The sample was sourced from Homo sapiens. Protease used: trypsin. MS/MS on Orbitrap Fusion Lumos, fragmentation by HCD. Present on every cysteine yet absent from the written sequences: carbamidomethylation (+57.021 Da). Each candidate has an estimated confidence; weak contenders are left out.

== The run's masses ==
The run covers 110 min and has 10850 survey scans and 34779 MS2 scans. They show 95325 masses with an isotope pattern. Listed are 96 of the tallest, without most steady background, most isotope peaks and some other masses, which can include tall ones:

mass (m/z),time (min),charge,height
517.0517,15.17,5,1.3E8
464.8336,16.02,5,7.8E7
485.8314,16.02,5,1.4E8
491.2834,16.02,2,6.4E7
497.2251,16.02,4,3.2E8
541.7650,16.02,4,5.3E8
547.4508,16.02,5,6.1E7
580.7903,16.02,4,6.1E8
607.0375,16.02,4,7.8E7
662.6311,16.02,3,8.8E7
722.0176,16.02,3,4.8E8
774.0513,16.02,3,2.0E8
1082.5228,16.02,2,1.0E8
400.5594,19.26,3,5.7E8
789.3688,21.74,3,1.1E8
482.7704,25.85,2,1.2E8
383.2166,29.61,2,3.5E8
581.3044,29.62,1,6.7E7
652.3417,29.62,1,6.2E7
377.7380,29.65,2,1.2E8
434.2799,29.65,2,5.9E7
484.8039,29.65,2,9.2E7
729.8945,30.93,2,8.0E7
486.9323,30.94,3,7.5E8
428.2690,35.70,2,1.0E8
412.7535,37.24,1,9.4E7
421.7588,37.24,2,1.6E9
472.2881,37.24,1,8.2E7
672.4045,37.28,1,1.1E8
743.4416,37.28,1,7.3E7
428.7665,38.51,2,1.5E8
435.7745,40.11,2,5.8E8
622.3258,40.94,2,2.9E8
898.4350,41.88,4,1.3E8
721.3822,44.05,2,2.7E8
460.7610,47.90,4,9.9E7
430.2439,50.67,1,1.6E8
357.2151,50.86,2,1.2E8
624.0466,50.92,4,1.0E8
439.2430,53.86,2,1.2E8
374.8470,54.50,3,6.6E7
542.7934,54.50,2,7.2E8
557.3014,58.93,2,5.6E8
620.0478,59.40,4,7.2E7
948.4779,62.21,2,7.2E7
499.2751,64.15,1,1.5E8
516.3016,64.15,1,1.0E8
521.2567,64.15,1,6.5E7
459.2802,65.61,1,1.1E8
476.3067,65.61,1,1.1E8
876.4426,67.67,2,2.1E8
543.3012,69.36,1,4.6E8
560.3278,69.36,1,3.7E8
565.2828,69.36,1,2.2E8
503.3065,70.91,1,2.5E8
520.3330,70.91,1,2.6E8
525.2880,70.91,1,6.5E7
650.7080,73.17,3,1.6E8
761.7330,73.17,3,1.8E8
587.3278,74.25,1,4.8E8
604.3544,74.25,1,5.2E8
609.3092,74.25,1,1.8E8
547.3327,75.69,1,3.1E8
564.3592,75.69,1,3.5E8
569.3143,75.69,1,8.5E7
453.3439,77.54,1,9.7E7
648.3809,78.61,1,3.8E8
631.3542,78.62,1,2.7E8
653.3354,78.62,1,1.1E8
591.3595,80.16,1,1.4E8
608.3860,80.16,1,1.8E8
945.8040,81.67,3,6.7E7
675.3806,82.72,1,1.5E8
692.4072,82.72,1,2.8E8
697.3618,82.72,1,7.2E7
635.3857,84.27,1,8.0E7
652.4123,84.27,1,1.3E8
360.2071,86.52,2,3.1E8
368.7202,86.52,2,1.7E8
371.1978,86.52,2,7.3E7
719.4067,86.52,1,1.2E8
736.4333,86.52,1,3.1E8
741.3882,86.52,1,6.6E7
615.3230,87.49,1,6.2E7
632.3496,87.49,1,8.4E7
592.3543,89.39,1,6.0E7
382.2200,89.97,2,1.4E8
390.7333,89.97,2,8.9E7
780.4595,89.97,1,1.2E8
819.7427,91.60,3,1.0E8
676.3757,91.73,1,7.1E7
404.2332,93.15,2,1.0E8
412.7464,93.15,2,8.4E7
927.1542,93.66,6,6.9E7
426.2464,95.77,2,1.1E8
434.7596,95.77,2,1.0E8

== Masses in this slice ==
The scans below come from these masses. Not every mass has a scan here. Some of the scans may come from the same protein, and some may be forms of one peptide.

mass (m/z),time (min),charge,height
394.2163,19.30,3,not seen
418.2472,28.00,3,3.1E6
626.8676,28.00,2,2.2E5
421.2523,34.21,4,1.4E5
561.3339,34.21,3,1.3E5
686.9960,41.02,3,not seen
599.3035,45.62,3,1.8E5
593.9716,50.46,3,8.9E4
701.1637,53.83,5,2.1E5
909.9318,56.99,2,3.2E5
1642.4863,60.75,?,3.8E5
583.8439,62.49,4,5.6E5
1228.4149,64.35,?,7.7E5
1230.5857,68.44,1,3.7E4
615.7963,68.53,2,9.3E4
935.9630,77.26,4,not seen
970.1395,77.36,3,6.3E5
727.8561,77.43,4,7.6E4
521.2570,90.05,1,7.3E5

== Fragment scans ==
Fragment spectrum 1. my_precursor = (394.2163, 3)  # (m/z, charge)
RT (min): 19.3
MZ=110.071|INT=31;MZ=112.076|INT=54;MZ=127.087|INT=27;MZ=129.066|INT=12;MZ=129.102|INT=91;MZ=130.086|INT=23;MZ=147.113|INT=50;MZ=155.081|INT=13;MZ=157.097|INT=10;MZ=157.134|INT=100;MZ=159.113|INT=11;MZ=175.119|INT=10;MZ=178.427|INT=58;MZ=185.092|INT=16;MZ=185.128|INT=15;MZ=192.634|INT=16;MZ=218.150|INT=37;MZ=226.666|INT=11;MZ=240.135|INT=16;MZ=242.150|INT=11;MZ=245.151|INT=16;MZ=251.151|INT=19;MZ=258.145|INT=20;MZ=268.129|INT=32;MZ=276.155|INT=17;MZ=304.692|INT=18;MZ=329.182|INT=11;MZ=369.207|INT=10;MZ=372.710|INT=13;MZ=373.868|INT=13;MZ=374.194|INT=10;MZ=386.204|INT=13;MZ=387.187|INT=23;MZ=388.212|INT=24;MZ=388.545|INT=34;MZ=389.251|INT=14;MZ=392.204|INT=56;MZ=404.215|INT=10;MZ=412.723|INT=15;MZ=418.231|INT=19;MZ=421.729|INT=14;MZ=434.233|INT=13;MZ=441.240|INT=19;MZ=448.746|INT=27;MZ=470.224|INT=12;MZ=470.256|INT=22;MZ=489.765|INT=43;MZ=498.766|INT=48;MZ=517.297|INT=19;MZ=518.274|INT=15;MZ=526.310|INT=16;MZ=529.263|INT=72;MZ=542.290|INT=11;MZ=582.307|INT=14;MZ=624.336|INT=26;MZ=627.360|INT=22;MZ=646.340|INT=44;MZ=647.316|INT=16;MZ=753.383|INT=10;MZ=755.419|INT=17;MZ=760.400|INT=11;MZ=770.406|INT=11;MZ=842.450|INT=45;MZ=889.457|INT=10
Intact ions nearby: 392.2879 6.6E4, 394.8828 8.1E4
Labelled peaks: y1 +K = 147.113 | y2 +A = 218.150 | y7 = 755.419 | y8 +S = 842.450 | y8++ = 421.729 | y9++ +P = 470.256 | b2 +QL = 242.150 | y1-NH3 = 130.086 | y3-H2O = 329.182 | y7-H2O++ = 369.207 | y8-H2O++ = 412.723 | y10-NH3++ = 518.274 | p-H2O+++ = 388.212 | p-NH3+++ = 388.545 | immonium H = 110.071
Ranked matches: {"QLPSSHALEAK": "80%"}
From: Solute carrier family 35 member F5 (SLC35F5, Q8WV83), if the peptide is right

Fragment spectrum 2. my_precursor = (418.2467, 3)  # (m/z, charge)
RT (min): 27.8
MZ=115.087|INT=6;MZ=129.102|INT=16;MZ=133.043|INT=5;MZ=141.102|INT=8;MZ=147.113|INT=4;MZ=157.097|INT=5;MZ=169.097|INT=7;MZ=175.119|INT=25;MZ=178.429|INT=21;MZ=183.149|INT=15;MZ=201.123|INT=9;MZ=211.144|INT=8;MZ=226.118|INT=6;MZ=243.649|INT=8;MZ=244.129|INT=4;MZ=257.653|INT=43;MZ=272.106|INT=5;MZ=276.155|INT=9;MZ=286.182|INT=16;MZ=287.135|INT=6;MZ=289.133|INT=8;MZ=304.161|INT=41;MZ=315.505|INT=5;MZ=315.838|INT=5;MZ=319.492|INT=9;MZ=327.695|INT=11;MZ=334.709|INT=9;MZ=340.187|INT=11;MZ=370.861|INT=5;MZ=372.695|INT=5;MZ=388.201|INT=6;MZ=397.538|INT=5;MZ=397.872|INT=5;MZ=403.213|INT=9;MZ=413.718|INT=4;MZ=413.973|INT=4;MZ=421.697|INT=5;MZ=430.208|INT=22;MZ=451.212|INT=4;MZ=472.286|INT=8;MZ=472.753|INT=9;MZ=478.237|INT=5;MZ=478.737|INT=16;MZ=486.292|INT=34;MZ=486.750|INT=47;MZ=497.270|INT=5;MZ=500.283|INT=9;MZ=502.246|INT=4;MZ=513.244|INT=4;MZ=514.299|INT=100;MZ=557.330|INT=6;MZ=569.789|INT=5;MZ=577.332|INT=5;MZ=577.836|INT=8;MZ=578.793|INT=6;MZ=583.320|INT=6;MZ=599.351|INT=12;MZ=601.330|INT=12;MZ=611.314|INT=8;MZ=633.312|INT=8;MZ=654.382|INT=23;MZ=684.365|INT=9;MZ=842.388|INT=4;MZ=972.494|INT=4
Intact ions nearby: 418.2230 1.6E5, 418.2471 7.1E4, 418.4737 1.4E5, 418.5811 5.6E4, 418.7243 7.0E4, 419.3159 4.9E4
Labelled peaks: y1 +K = 147.113 | y2 +E = 276.155 | y4 +PI = 486.292 | y4++ = 243.649 | y5 +A = 557.330 | y6 +P = 654.382 | y6++ = 327.695 | y11++ = 577.332 | b6 = 599.351 | y1-H2O = 129.102 | b2-H2O = 169.097
Ranked matches: {"VSNKGLPAPIEK": "99%"}
From: Immunoglobulin heavy constant gamma 2 (IGHG2, P01859)

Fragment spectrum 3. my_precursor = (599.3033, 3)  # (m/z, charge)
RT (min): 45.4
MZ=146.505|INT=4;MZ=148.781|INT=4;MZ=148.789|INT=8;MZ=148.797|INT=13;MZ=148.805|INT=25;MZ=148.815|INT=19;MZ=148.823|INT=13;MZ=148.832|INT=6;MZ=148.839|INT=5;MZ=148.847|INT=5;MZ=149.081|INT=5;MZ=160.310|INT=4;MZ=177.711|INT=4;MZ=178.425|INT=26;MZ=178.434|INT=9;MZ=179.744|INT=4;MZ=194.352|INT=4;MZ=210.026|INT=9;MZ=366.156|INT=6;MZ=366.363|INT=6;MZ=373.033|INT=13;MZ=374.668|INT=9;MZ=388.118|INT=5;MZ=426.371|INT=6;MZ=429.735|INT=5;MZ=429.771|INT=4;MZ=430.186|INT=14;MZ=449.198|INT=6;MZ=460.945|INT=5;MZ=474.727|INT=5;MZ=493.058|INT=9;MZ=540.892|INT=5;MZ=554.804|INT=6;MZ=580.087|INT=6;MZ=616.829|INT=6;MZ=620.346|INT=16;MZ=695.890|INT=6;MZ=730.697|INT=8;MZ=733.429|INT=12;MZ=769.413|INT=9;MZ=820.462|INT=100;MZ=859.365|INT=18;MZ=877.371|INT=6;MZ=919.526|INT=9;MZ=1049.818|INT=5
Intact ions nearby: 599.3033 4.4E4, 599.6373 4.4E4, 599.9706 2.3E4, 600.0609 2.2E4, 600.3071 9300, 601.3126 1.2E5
Labelled peaks: y5 = 620.346 | y6 +L = 733.429 | y7 +S = 820.462 | y8 +V = 919.526 | y12++ = 695.890 | y13++ +M(ox) = 769.413 | b7 = 877.371 | b3-H2O = 388.118 | b6-H2O++ = 366.156 | b7-H2O = 859.365 | b7-H2O++ = 430.186
Ranked matches: {"EEM(ox)TKNQVSLTCLVK": "90%"}
From: Immunoglobulin heavy constant gamma 2 (IGHG2, P01859) (or a close relative)

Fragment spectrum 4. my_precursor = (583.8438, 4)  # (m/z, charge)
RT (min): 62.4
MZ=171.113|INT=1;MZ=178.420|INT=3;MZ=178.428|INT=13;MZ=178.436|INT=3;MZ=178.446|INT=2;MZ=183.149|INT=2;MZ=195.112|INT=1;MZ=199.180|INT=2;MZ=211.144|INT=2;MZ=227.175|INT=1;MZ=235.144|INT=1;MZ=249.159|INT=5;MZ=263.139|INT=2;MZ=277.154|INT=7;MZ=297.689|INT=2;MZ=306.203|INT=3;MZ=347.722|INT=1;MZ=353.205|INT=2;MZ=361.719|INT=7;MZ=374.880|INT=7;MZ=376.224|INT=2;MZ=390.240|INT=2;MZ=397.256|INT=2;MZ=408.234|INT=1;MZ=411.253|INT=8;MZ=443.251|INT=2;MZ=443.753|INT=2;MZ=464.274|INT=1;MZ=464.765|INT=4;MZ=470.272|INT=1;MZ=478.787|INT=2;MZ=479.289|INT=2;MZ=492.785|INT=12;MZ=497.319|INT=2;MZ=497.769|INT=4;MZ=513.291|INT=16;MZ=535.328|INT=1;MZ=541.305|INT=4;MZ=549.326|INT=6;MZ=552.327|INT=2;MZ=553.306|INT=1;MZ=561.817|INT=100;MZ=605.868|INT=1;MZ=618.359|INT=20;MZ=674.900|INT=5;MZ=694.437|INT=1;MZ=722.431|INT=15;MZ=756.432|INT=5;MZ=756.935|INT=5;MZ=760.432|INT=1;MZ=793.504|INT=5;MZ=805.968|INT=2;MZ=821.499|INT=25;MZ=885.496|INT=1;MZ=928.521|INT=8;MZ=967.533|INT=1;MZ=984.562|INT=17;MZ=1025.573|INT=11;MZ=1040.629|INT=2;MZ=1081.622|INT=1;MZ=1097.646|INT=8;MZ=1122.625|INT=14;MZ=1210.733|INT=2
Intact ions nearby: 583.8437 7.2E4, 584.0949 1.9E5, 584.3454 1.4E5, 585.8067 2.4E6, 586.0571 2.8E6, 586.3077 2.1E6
Labelled peaks: y6 = 760.432 | y8 +PA = 928.521 | y8++ = 464.765 | y9 +P = 1025.573 | y9++ = 513.291 | y10 +P = 1122.625 | y10++ = 561.817 | y10+++ = 374.880 | y11++ +L = 618.359 | y12++ +I = 674.900 | y13++ +Y = 756.432 | y14++ +V = 805.968 | y19++ = 1081.622 | b2 +GL = 171.113 | b5 +VRA = 497.319 | b6++ +P = 297.689 | b7 +Q = 722.431 | b7++ = 361.719 | b8 +V = 821.499 | b8++ = 411.253 | b9 +Y = 984.562 | b9++ = 492.785 | b10 +I = 1097.646 | b10++ = 549.326 | b11 +L = 1210.733 | b11++ = 605.868 | y10-NH3++ = 553.306 | b7-NH3++ = 353.205 | b9-NH3 = 967.533 | a7 = 694.437 | a8 = 793.504 | internal LP-CO = 183.149 | internal PP = 195.112 | internal IL-CO = 199.180 | internal LP = 211.144 | internal IL = 227.175 | internal VY-CO = 235.144 | internal YI-CO = 249.159 | internal VY = 263.139 | internal YI = 277.154 | internal VYI = 376.224 | internal YIL = 390.240 | y13++ isotope = 756.935
Ranked matches: {"GLVRAPQVYILPPPAEQLSRK": "99%"}

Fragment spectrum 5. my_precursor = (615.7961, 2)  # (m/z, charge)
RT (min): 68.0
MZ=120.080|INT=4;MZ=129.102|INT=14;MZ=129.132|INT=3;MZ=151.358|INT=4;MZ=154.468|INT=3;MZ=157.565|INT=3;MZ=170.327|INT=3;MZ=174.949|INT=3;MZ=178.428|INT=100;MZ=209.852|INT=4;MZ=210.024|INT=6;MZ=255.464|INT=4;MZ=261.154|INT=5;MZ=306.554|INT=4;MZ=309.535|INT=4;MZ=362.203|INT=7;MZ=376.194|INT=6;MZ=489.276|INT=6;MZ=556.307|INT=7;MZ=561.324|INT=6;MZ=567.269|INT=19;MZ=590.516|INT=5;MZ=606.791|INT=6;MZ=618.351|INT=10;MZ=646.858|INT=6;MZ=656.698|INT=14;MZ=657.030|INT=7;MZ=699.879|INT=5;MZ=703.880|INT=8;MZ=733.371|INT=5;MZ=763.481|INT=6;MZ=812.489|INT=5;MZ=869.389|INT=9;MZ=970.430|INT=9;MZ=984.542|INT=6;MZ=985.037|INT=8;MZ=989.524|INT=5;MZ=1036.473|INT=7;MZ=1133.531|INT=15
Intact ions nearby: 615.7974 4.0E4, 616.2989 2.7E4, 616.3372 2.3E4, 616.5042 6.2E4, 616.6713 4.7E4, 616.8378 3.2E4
Labelled peaks: y2 +NK = 261.154 | y3 +T = 362.203 | y6 +ELE = 733.371 | y9 +SSE = 1036.473 | y10 +P = 1133.531 | y10++ = 567.269 | b8 = 869.389 | b9 +T = 970.430 | y1-H2O = 129.102 | p-H2O++ = 606.791
Ranked matches: {"PPSSEELETNK": "99%"}

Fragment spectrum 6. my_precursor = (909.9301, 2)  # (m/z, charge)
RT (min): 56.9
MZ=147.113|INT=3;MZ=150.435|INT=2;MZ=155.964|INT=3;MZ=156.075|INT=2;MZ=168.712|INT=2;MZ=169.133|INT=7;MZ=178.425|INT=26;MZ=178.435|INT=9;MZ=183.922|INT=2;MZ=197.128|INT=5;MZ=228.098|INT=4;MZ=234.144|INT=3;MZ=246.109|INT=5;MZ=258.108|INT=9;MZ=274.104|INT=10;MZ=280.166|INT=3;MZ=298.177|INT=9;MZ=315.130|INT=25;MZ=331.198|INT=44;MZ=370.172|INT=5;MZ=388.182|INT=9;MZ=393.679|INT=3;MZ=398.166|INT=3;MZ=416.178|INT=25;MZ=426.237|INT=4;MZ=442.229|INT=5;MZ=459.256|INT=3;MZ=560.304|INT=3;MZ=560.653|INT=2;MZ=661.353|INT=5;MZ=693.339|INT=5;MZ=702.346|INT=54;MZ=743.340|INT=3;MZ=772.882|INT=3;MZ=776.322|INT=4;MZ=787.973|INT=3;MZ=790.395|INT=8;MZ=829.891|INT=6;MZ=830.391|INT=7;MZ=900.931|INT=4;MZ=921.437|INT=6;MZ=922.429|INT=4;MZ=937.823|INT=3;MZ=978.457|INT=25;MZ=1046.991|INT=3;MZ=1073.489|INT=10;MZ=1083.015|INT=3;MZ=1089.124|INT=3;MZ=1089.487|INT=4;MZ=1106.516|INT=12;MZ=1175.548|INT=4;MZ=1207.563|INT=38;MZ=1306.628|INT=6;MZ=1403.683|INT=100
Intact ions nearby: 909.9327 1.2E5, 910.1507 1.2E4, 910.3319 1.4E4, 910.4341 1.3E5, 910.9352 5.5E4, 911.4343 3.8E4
Labelled peaks: y1 +K = 147.113 | y2 +S = 234.144 | y3 +P = 331.198 | y4 +Q = 459.256 | y5 +T = 560.304 | y6 +T = 661.353 | y7 +E = 790.395 | y8 +M = 921.437 | y9 +G = 978.457 | y10 +Q = 1106.516 | y11 +T = 1207.563 | y12 +V = 1306.628 | y13 +P = 1403.683 | y13++ = 702.346 | b2 +(carb)-VD = 258.108 | b3 +G = 315.130 | b4 +T = 416.178 | y4-NH3 = 442.229 | y10-NH3 = 1089.487 | y13-H2O++ = 693.339 | y16-H2O++ = 829.891 | b4-H2O = 398.166 | a4 = 388.182 | p-H2O++ = 900.931 | internal PV-CO = 169.133 | internal PV = 197.128 | internal DGT = 274.104 | internal TPV-H2O = 280.166 | internal TPV = 298.177 | internal PVTQ = 426.237 | y16-H2O++ isotope = 830.391
Ranked matches: {"(carb)-VDGTPVTQGMETTQPSK": "85%"}

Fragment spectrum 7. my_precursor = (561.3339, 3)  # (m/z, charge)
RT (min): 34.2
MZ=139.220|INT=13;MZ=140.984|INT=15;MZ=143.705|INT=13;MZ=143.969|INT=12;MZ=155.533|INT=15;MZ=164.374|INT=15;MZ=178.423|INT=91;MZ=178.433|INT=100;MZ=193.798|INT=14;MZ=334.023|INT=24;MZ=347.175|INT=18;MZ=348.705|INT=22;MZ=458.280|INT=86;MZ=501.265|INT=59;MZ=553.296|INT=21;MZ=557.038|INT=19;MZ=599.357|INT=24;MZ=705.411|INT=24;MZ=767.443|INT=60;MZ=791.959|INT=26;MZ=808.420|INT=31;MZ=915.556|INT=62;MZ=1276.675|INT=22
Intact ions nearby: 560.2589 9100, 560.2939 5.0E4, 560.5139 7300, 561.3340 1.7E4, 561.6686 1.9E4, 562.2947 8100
Compared with scan 2, the neutral mass is about 429.26 Da heavier. The peaks in common include scan 2's b6. Shifted by that mass, divided by the ion's charge: that scan's y2 to 705.411 (y6 here), y4 to 915.556 (y8 here), y4++ to 458.280 (y8++ here), y11++ to 791.959 (y15++ here).
Labelled peaks: y6 = 705.411 | y8 +PI = 915.556 | y8++ = 458.280 | y15++ = 791.959 | b6 = 599.357 | b7++ +P = 348.705 | b8 +A = 767.443
Ranked matches: {"VSNKGLPAPIEKTISK": "90%"}
From: Immunoglobulin heavy constant gamma 2 (IGHG2, P01859)

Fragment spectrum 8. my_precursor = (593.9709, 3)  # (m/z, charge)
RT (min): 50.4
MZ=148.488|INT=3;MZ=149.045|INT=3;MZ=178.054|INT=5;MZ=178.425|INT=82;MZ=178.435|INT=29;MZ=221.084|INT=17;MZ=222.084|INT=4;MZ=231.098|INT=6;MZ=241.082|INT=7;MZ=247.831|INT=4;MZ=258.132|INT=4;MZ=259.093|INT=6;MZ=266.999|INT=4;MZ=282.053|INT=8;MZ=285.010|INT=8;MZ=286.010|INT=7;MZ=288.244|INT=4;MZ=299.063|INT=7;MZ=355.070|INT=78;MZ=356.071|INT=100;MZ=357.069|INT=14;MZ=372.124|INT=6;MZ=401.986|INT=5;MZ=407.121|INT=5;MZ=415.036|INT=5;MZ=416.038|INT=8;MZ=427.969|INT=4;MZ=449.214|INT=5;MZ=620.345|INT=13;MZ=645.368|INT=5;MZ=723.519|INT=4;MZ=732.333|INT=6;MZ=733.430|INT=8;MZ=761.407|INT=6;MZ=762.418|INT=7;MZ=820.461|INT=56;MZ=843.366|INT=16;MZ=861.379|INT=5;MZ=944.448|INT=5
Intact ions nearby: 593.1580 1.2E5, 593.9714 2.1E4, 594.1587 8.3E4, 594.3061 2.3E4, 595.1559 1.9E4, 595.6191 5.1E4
Against scan 3, the neutral mass is about 16.00 Da lighter. Recurring here: scan 3's y5, y6 and y7. Shifted by that mass, divided by the ion's charge: that scan's b7 to 861.379, y13++ to 761.407.
Labelled peaks: y5 = 620.345 | y6 +L = 733.430 | y7 +S = 820.461 | y11++ = 645.368 | y13++ +MT = 761.407 | b2 +EE = 259.093 | b7 = 861.379 | b2-H2O = 241.082 | b3-H2O = 372.124 | b7-H2O = 843.366 | a2 = 231.098
Ranked matches: {"EEMTKNQVSLTCLVK": "90%"}
From: Immunoglobulin heavy constant gamma 2 (IGHG2, P01859) (or a close relative)

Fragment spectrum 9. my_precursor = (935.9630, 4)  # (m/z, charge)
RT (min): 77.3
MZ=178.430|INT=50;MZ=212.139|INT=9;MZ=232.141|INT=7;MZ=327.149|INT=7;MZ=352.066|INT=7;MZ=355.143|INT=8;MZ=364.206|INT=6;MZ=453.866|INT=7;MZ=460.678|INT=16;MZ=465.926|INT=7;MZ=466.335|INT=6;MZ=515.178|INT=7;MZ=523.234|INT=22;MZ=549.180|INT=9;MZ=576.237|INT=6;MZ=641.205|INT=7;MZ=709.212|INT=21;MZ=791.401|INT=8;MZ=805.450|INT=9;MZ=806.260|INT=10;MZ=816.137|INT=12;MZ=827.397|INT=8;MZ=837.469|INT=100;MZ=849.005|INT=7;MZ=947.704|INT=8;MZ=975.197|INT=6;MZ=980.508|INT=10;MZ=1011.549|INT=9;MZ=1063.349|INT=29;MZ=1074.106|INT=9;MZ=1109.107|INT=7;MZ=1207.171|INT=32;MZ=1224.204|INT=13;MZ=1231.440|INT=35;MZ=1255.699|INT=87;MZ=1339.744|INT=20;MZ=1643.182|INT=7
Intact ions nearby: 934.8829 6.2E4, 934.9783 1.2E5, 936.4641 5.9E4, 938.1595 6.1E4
Labelled peaks: y20++ = 1109.107 | y22++ +PV = 1207.171 | y23++ +P = 1255.699 | y23+++ = 837.469 | y25++ +PA = 1339.744 | y28+++ +PPC = 1011.549 | b4 = 549.180 | b5 +C = 709.212 | b6 +P = 806.260 | b8 +PC = 1063.349 | b10 +PA = 1231.440 | internal CPP = 355.143 | internal CPPC = 515.178 | internal PPCPA = 523.234
Ranked matches: {"CCVECPPCPAPPVAGPSVFLFPPKPKDTLM(ox)ISR": "60%"}
From: Immunoglobulin heavy constant gamma 2 (IGHG2, P01859), if the peptide is right

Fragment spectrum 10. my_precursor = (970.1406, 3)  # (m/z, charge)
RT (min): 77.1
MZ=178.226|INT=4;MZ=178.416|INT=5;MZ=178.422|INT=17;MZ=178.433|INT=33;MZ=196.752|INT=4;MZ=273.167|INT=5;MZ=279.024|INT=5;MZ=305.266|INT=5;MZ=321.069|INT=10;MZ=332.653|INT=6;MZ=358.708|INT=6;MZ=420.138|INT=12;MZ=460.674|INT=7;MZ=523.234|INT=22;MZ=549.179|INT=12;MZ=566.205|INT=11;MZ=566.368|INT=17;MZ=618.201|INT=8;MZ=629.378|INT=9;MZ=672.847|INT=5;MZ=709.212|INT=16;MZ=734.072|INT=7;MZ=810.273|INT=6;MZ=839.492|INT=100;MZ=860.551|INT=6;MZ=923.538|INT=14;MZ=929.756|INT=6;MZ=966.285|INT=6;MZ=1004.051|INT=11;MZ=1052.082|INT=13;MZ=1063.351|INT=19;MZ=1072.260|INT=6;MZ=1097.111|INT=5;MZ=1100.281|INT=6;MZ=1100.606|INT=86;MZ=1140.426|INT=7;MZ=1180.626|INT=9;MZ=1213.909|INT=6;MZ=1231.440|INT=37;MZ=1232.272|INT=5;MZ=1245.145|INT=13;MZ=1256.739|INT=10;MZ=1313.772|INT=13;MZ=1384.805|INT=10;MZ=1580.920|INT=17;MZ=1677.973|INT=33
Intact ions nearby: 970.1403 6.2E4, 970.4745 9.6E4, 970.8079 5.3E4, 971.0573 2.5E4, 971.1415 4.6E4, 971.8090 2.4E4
Labelled peaks: y5 = 566.368 | y11 = 1256.739 | y12 +G = 1313.772 | y13 +A = 1384.805 | y15 +PV = 1580.920 | y16 +P = 1677.973 | y16++ = 839.492 | y18++ +PA = 923.538 | y20++ +PC = 1052.082 | y21++ +P = 1100.606 | y22++ +C = 1180.626 | y23++ +E = 1245.145 | b2 +CC = 321.069 | b3 +V = 420.138 | b4 +E = 549.179 | b5 +C = 709.212 | b8 +PPC = 1063.351 | b10 +PA = 1231.440 | internal PPCPA = 523.234
Ranked matches: {"CCVECPPCPAPPVAGPSVFLFPPKPK": "90%"}
From: Immunoglobulin heavy constant gamma 2 (IGHG2, P01859)

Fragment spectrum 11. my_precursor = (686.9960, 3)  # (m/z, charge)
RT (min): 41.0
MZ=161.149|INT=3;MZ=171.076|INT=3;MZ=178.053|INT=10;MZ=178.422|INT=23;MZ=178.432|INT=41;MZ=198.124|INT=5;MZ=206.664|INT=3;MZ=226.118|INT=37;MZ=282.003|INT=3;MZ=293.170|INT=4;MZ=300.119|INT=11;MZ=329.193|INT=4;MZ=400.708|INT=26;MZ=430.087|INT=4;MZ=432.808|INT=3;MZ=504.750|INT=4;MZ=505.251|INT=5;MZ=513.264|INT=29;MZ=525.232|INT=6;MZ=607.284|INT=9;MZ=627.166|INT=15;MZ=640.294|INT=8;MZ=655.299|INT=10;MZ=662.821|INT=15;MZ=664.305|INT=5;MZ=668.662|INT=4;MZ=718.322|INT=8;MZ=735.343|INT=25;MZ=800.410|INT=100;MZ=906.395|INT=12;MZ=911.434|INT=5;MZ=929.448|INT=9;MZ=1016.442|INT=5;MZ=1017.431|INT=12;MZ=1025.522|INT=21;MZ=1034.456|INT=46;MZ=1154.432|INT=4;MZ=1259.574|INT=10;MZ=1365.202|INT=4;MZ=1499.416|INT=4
Labelled peaks: y3 +GPR = 329.193 | y7 = 800.410 | y7++ = 400.708 | y9 +PQ = 1025.522 | y9++ = 513.264 | y12++ +P(ox)GE = 662.821 | b3 +AGP = 226.118 | b7 = 607.284 | b8 +G = 664.305 | b9 +A = 735.343 | b12 +P(ox)GE = 1034.456 | b14 +PQ = 1259.574 | y8-NH3 = 911.434 | y9-NH3++ = 504.750 | b9-NH3 = 718.322 | b12-H2O = 1016.442 | b12-NH3 = 1017.431 | a3 = 198.124 | internal P(ox)G = 171.076 | internal P(ox)GE = 300.119 | internal P(ox)GEPQ = 525.232 | y9-NH3++ isotope = 505.251
Ranked matches: {"AGPP(ox)GPNGAP(ox)GEPQPCLTGPR": "35%"}
From: Ficolin-2 (FCN2, Q15485), if the peptide is right

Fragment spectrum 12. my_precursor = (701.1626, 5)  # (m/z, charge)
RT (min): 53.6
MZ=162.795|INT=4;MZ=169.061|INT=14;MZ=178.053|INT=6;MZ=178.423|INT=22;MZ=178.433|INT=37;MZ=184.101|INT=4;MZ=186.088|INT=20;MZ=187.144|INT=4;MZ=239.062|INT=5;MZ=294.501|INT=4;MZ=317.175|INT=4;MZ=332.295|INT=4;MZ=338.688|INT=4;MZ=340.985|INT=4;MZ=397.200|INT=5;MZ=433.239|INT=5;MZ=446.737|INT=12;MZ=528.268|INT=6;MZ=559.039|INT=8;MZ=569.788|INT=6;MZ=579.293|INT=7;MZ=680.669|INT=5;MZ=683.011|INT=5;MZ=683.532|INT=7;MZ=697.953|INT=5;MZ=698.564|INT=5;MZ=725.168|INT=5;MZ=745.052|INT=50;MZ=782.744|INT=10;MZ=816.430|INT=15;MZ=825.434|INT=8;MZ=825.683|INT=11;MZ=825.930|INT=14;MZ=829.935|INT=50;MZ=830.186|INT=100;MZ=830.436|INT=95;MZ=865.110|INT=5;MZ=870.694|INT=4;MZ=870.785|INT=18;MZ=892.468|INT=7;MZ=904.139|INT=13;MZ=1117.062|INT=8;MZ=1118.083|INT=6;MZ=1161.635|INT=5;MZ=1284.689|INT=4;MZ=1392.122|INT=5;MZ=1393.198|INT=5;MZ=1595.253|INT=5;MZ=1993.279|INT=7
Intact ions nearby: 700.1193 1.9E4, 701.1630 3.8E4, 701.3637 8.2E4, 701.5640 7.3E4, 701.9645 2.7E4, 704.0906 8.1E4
Labelled peaks: y10 = 1161.635 | y19++ = 1117.062 | y19+++ = 745.052 | y20+++ +L = 782.744 | y21+++ +T = 816.430 | y22+++ +Y = 870.785 | b2 +GQ = 186.088 | b7++ = 397.200 | b8 +V = 892.468 | b8++ = 446.737 | b9++ +Y = 528.268 | b2-NH3 = 169.061 | b10-H2O++ = 569.788
Ranked matches: {"GQPREPQVYTLPPSREEM(ox)TKNQVSLTCLVK": "60%"}
From: Immunoglobulin heavy constant gamma 2 (IGHG2, P01859) (or a close relative), if the peptide is right

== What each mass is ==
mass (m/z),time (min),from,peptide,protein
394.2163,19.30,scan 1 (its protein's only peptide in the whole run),QLPSSHALEAK (uncertain),"SLC35F5, if the peptide is right (rests on one peptide)"
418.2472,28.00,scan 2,VSNKGLPAPIEK,IGHG2
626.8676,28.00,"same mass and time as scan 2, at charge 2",VSNKGLPAPIEK,IGHG2
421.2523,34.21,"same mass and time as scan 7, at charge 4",VSNKGLPAPIEKTISK,IGHG2
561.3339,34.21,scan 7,VSNKGLPAPIEKTISK,IGHG2
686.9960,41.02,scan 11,AGPP(ox)GPNGAP(ox)GEPQPCLTGPR (only a guess),"FCN2, if the peptide is right"
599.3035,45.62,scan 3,EEM(ox)TKNQVSLTCLVK,IGHG2 (or a close relative)
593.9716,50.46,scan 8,EEMTKNQVSLTCLVK,IGHG2 (or a close relative)
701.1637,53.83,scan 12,GQPREPQVYTLPPSREEM(ox)TKNQVSLTCLVK (uncertain),"IGHG2 (or a close relative), if the peptide is right"
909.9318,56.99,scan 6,(carb)-VDGTPVTQGMETTQPSK,-
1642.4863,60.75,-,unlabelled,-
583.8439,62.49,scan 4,GLVRAPQVYILPPPAEQLSRK,-
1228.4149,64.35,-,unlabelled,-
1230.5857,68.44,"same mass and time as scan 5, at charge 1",PPSSEELETNK,-
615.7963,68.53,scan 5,PPSSEELETNK,-
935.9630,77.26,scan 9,CCVECPPCPAPPVAGPSVFLFPPKPKDTLM(ox)ISR (uncertain),"IGHG2, if the peptide is right"
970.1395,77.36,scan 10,CCVECPPCPAPPVAGPSVFLFPPKPK,IGHG2
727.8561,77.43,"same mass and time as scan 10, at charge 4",CCVECPPCPAPPVAGPSVFLFPPKPK,IGHG2
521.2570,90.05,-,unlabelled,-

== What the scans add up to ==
- Scans 2, 3, 7, 8 and 10: 4 peptides of Immunoglobulin heavy constant gamma 2 (IGHG2, P01859). These scans cover residues 102-127, 202-217 and 235-249 of its 395 residues. 1 of the peptides could also come from a close relative. Scans 9 and 12 may belong here too.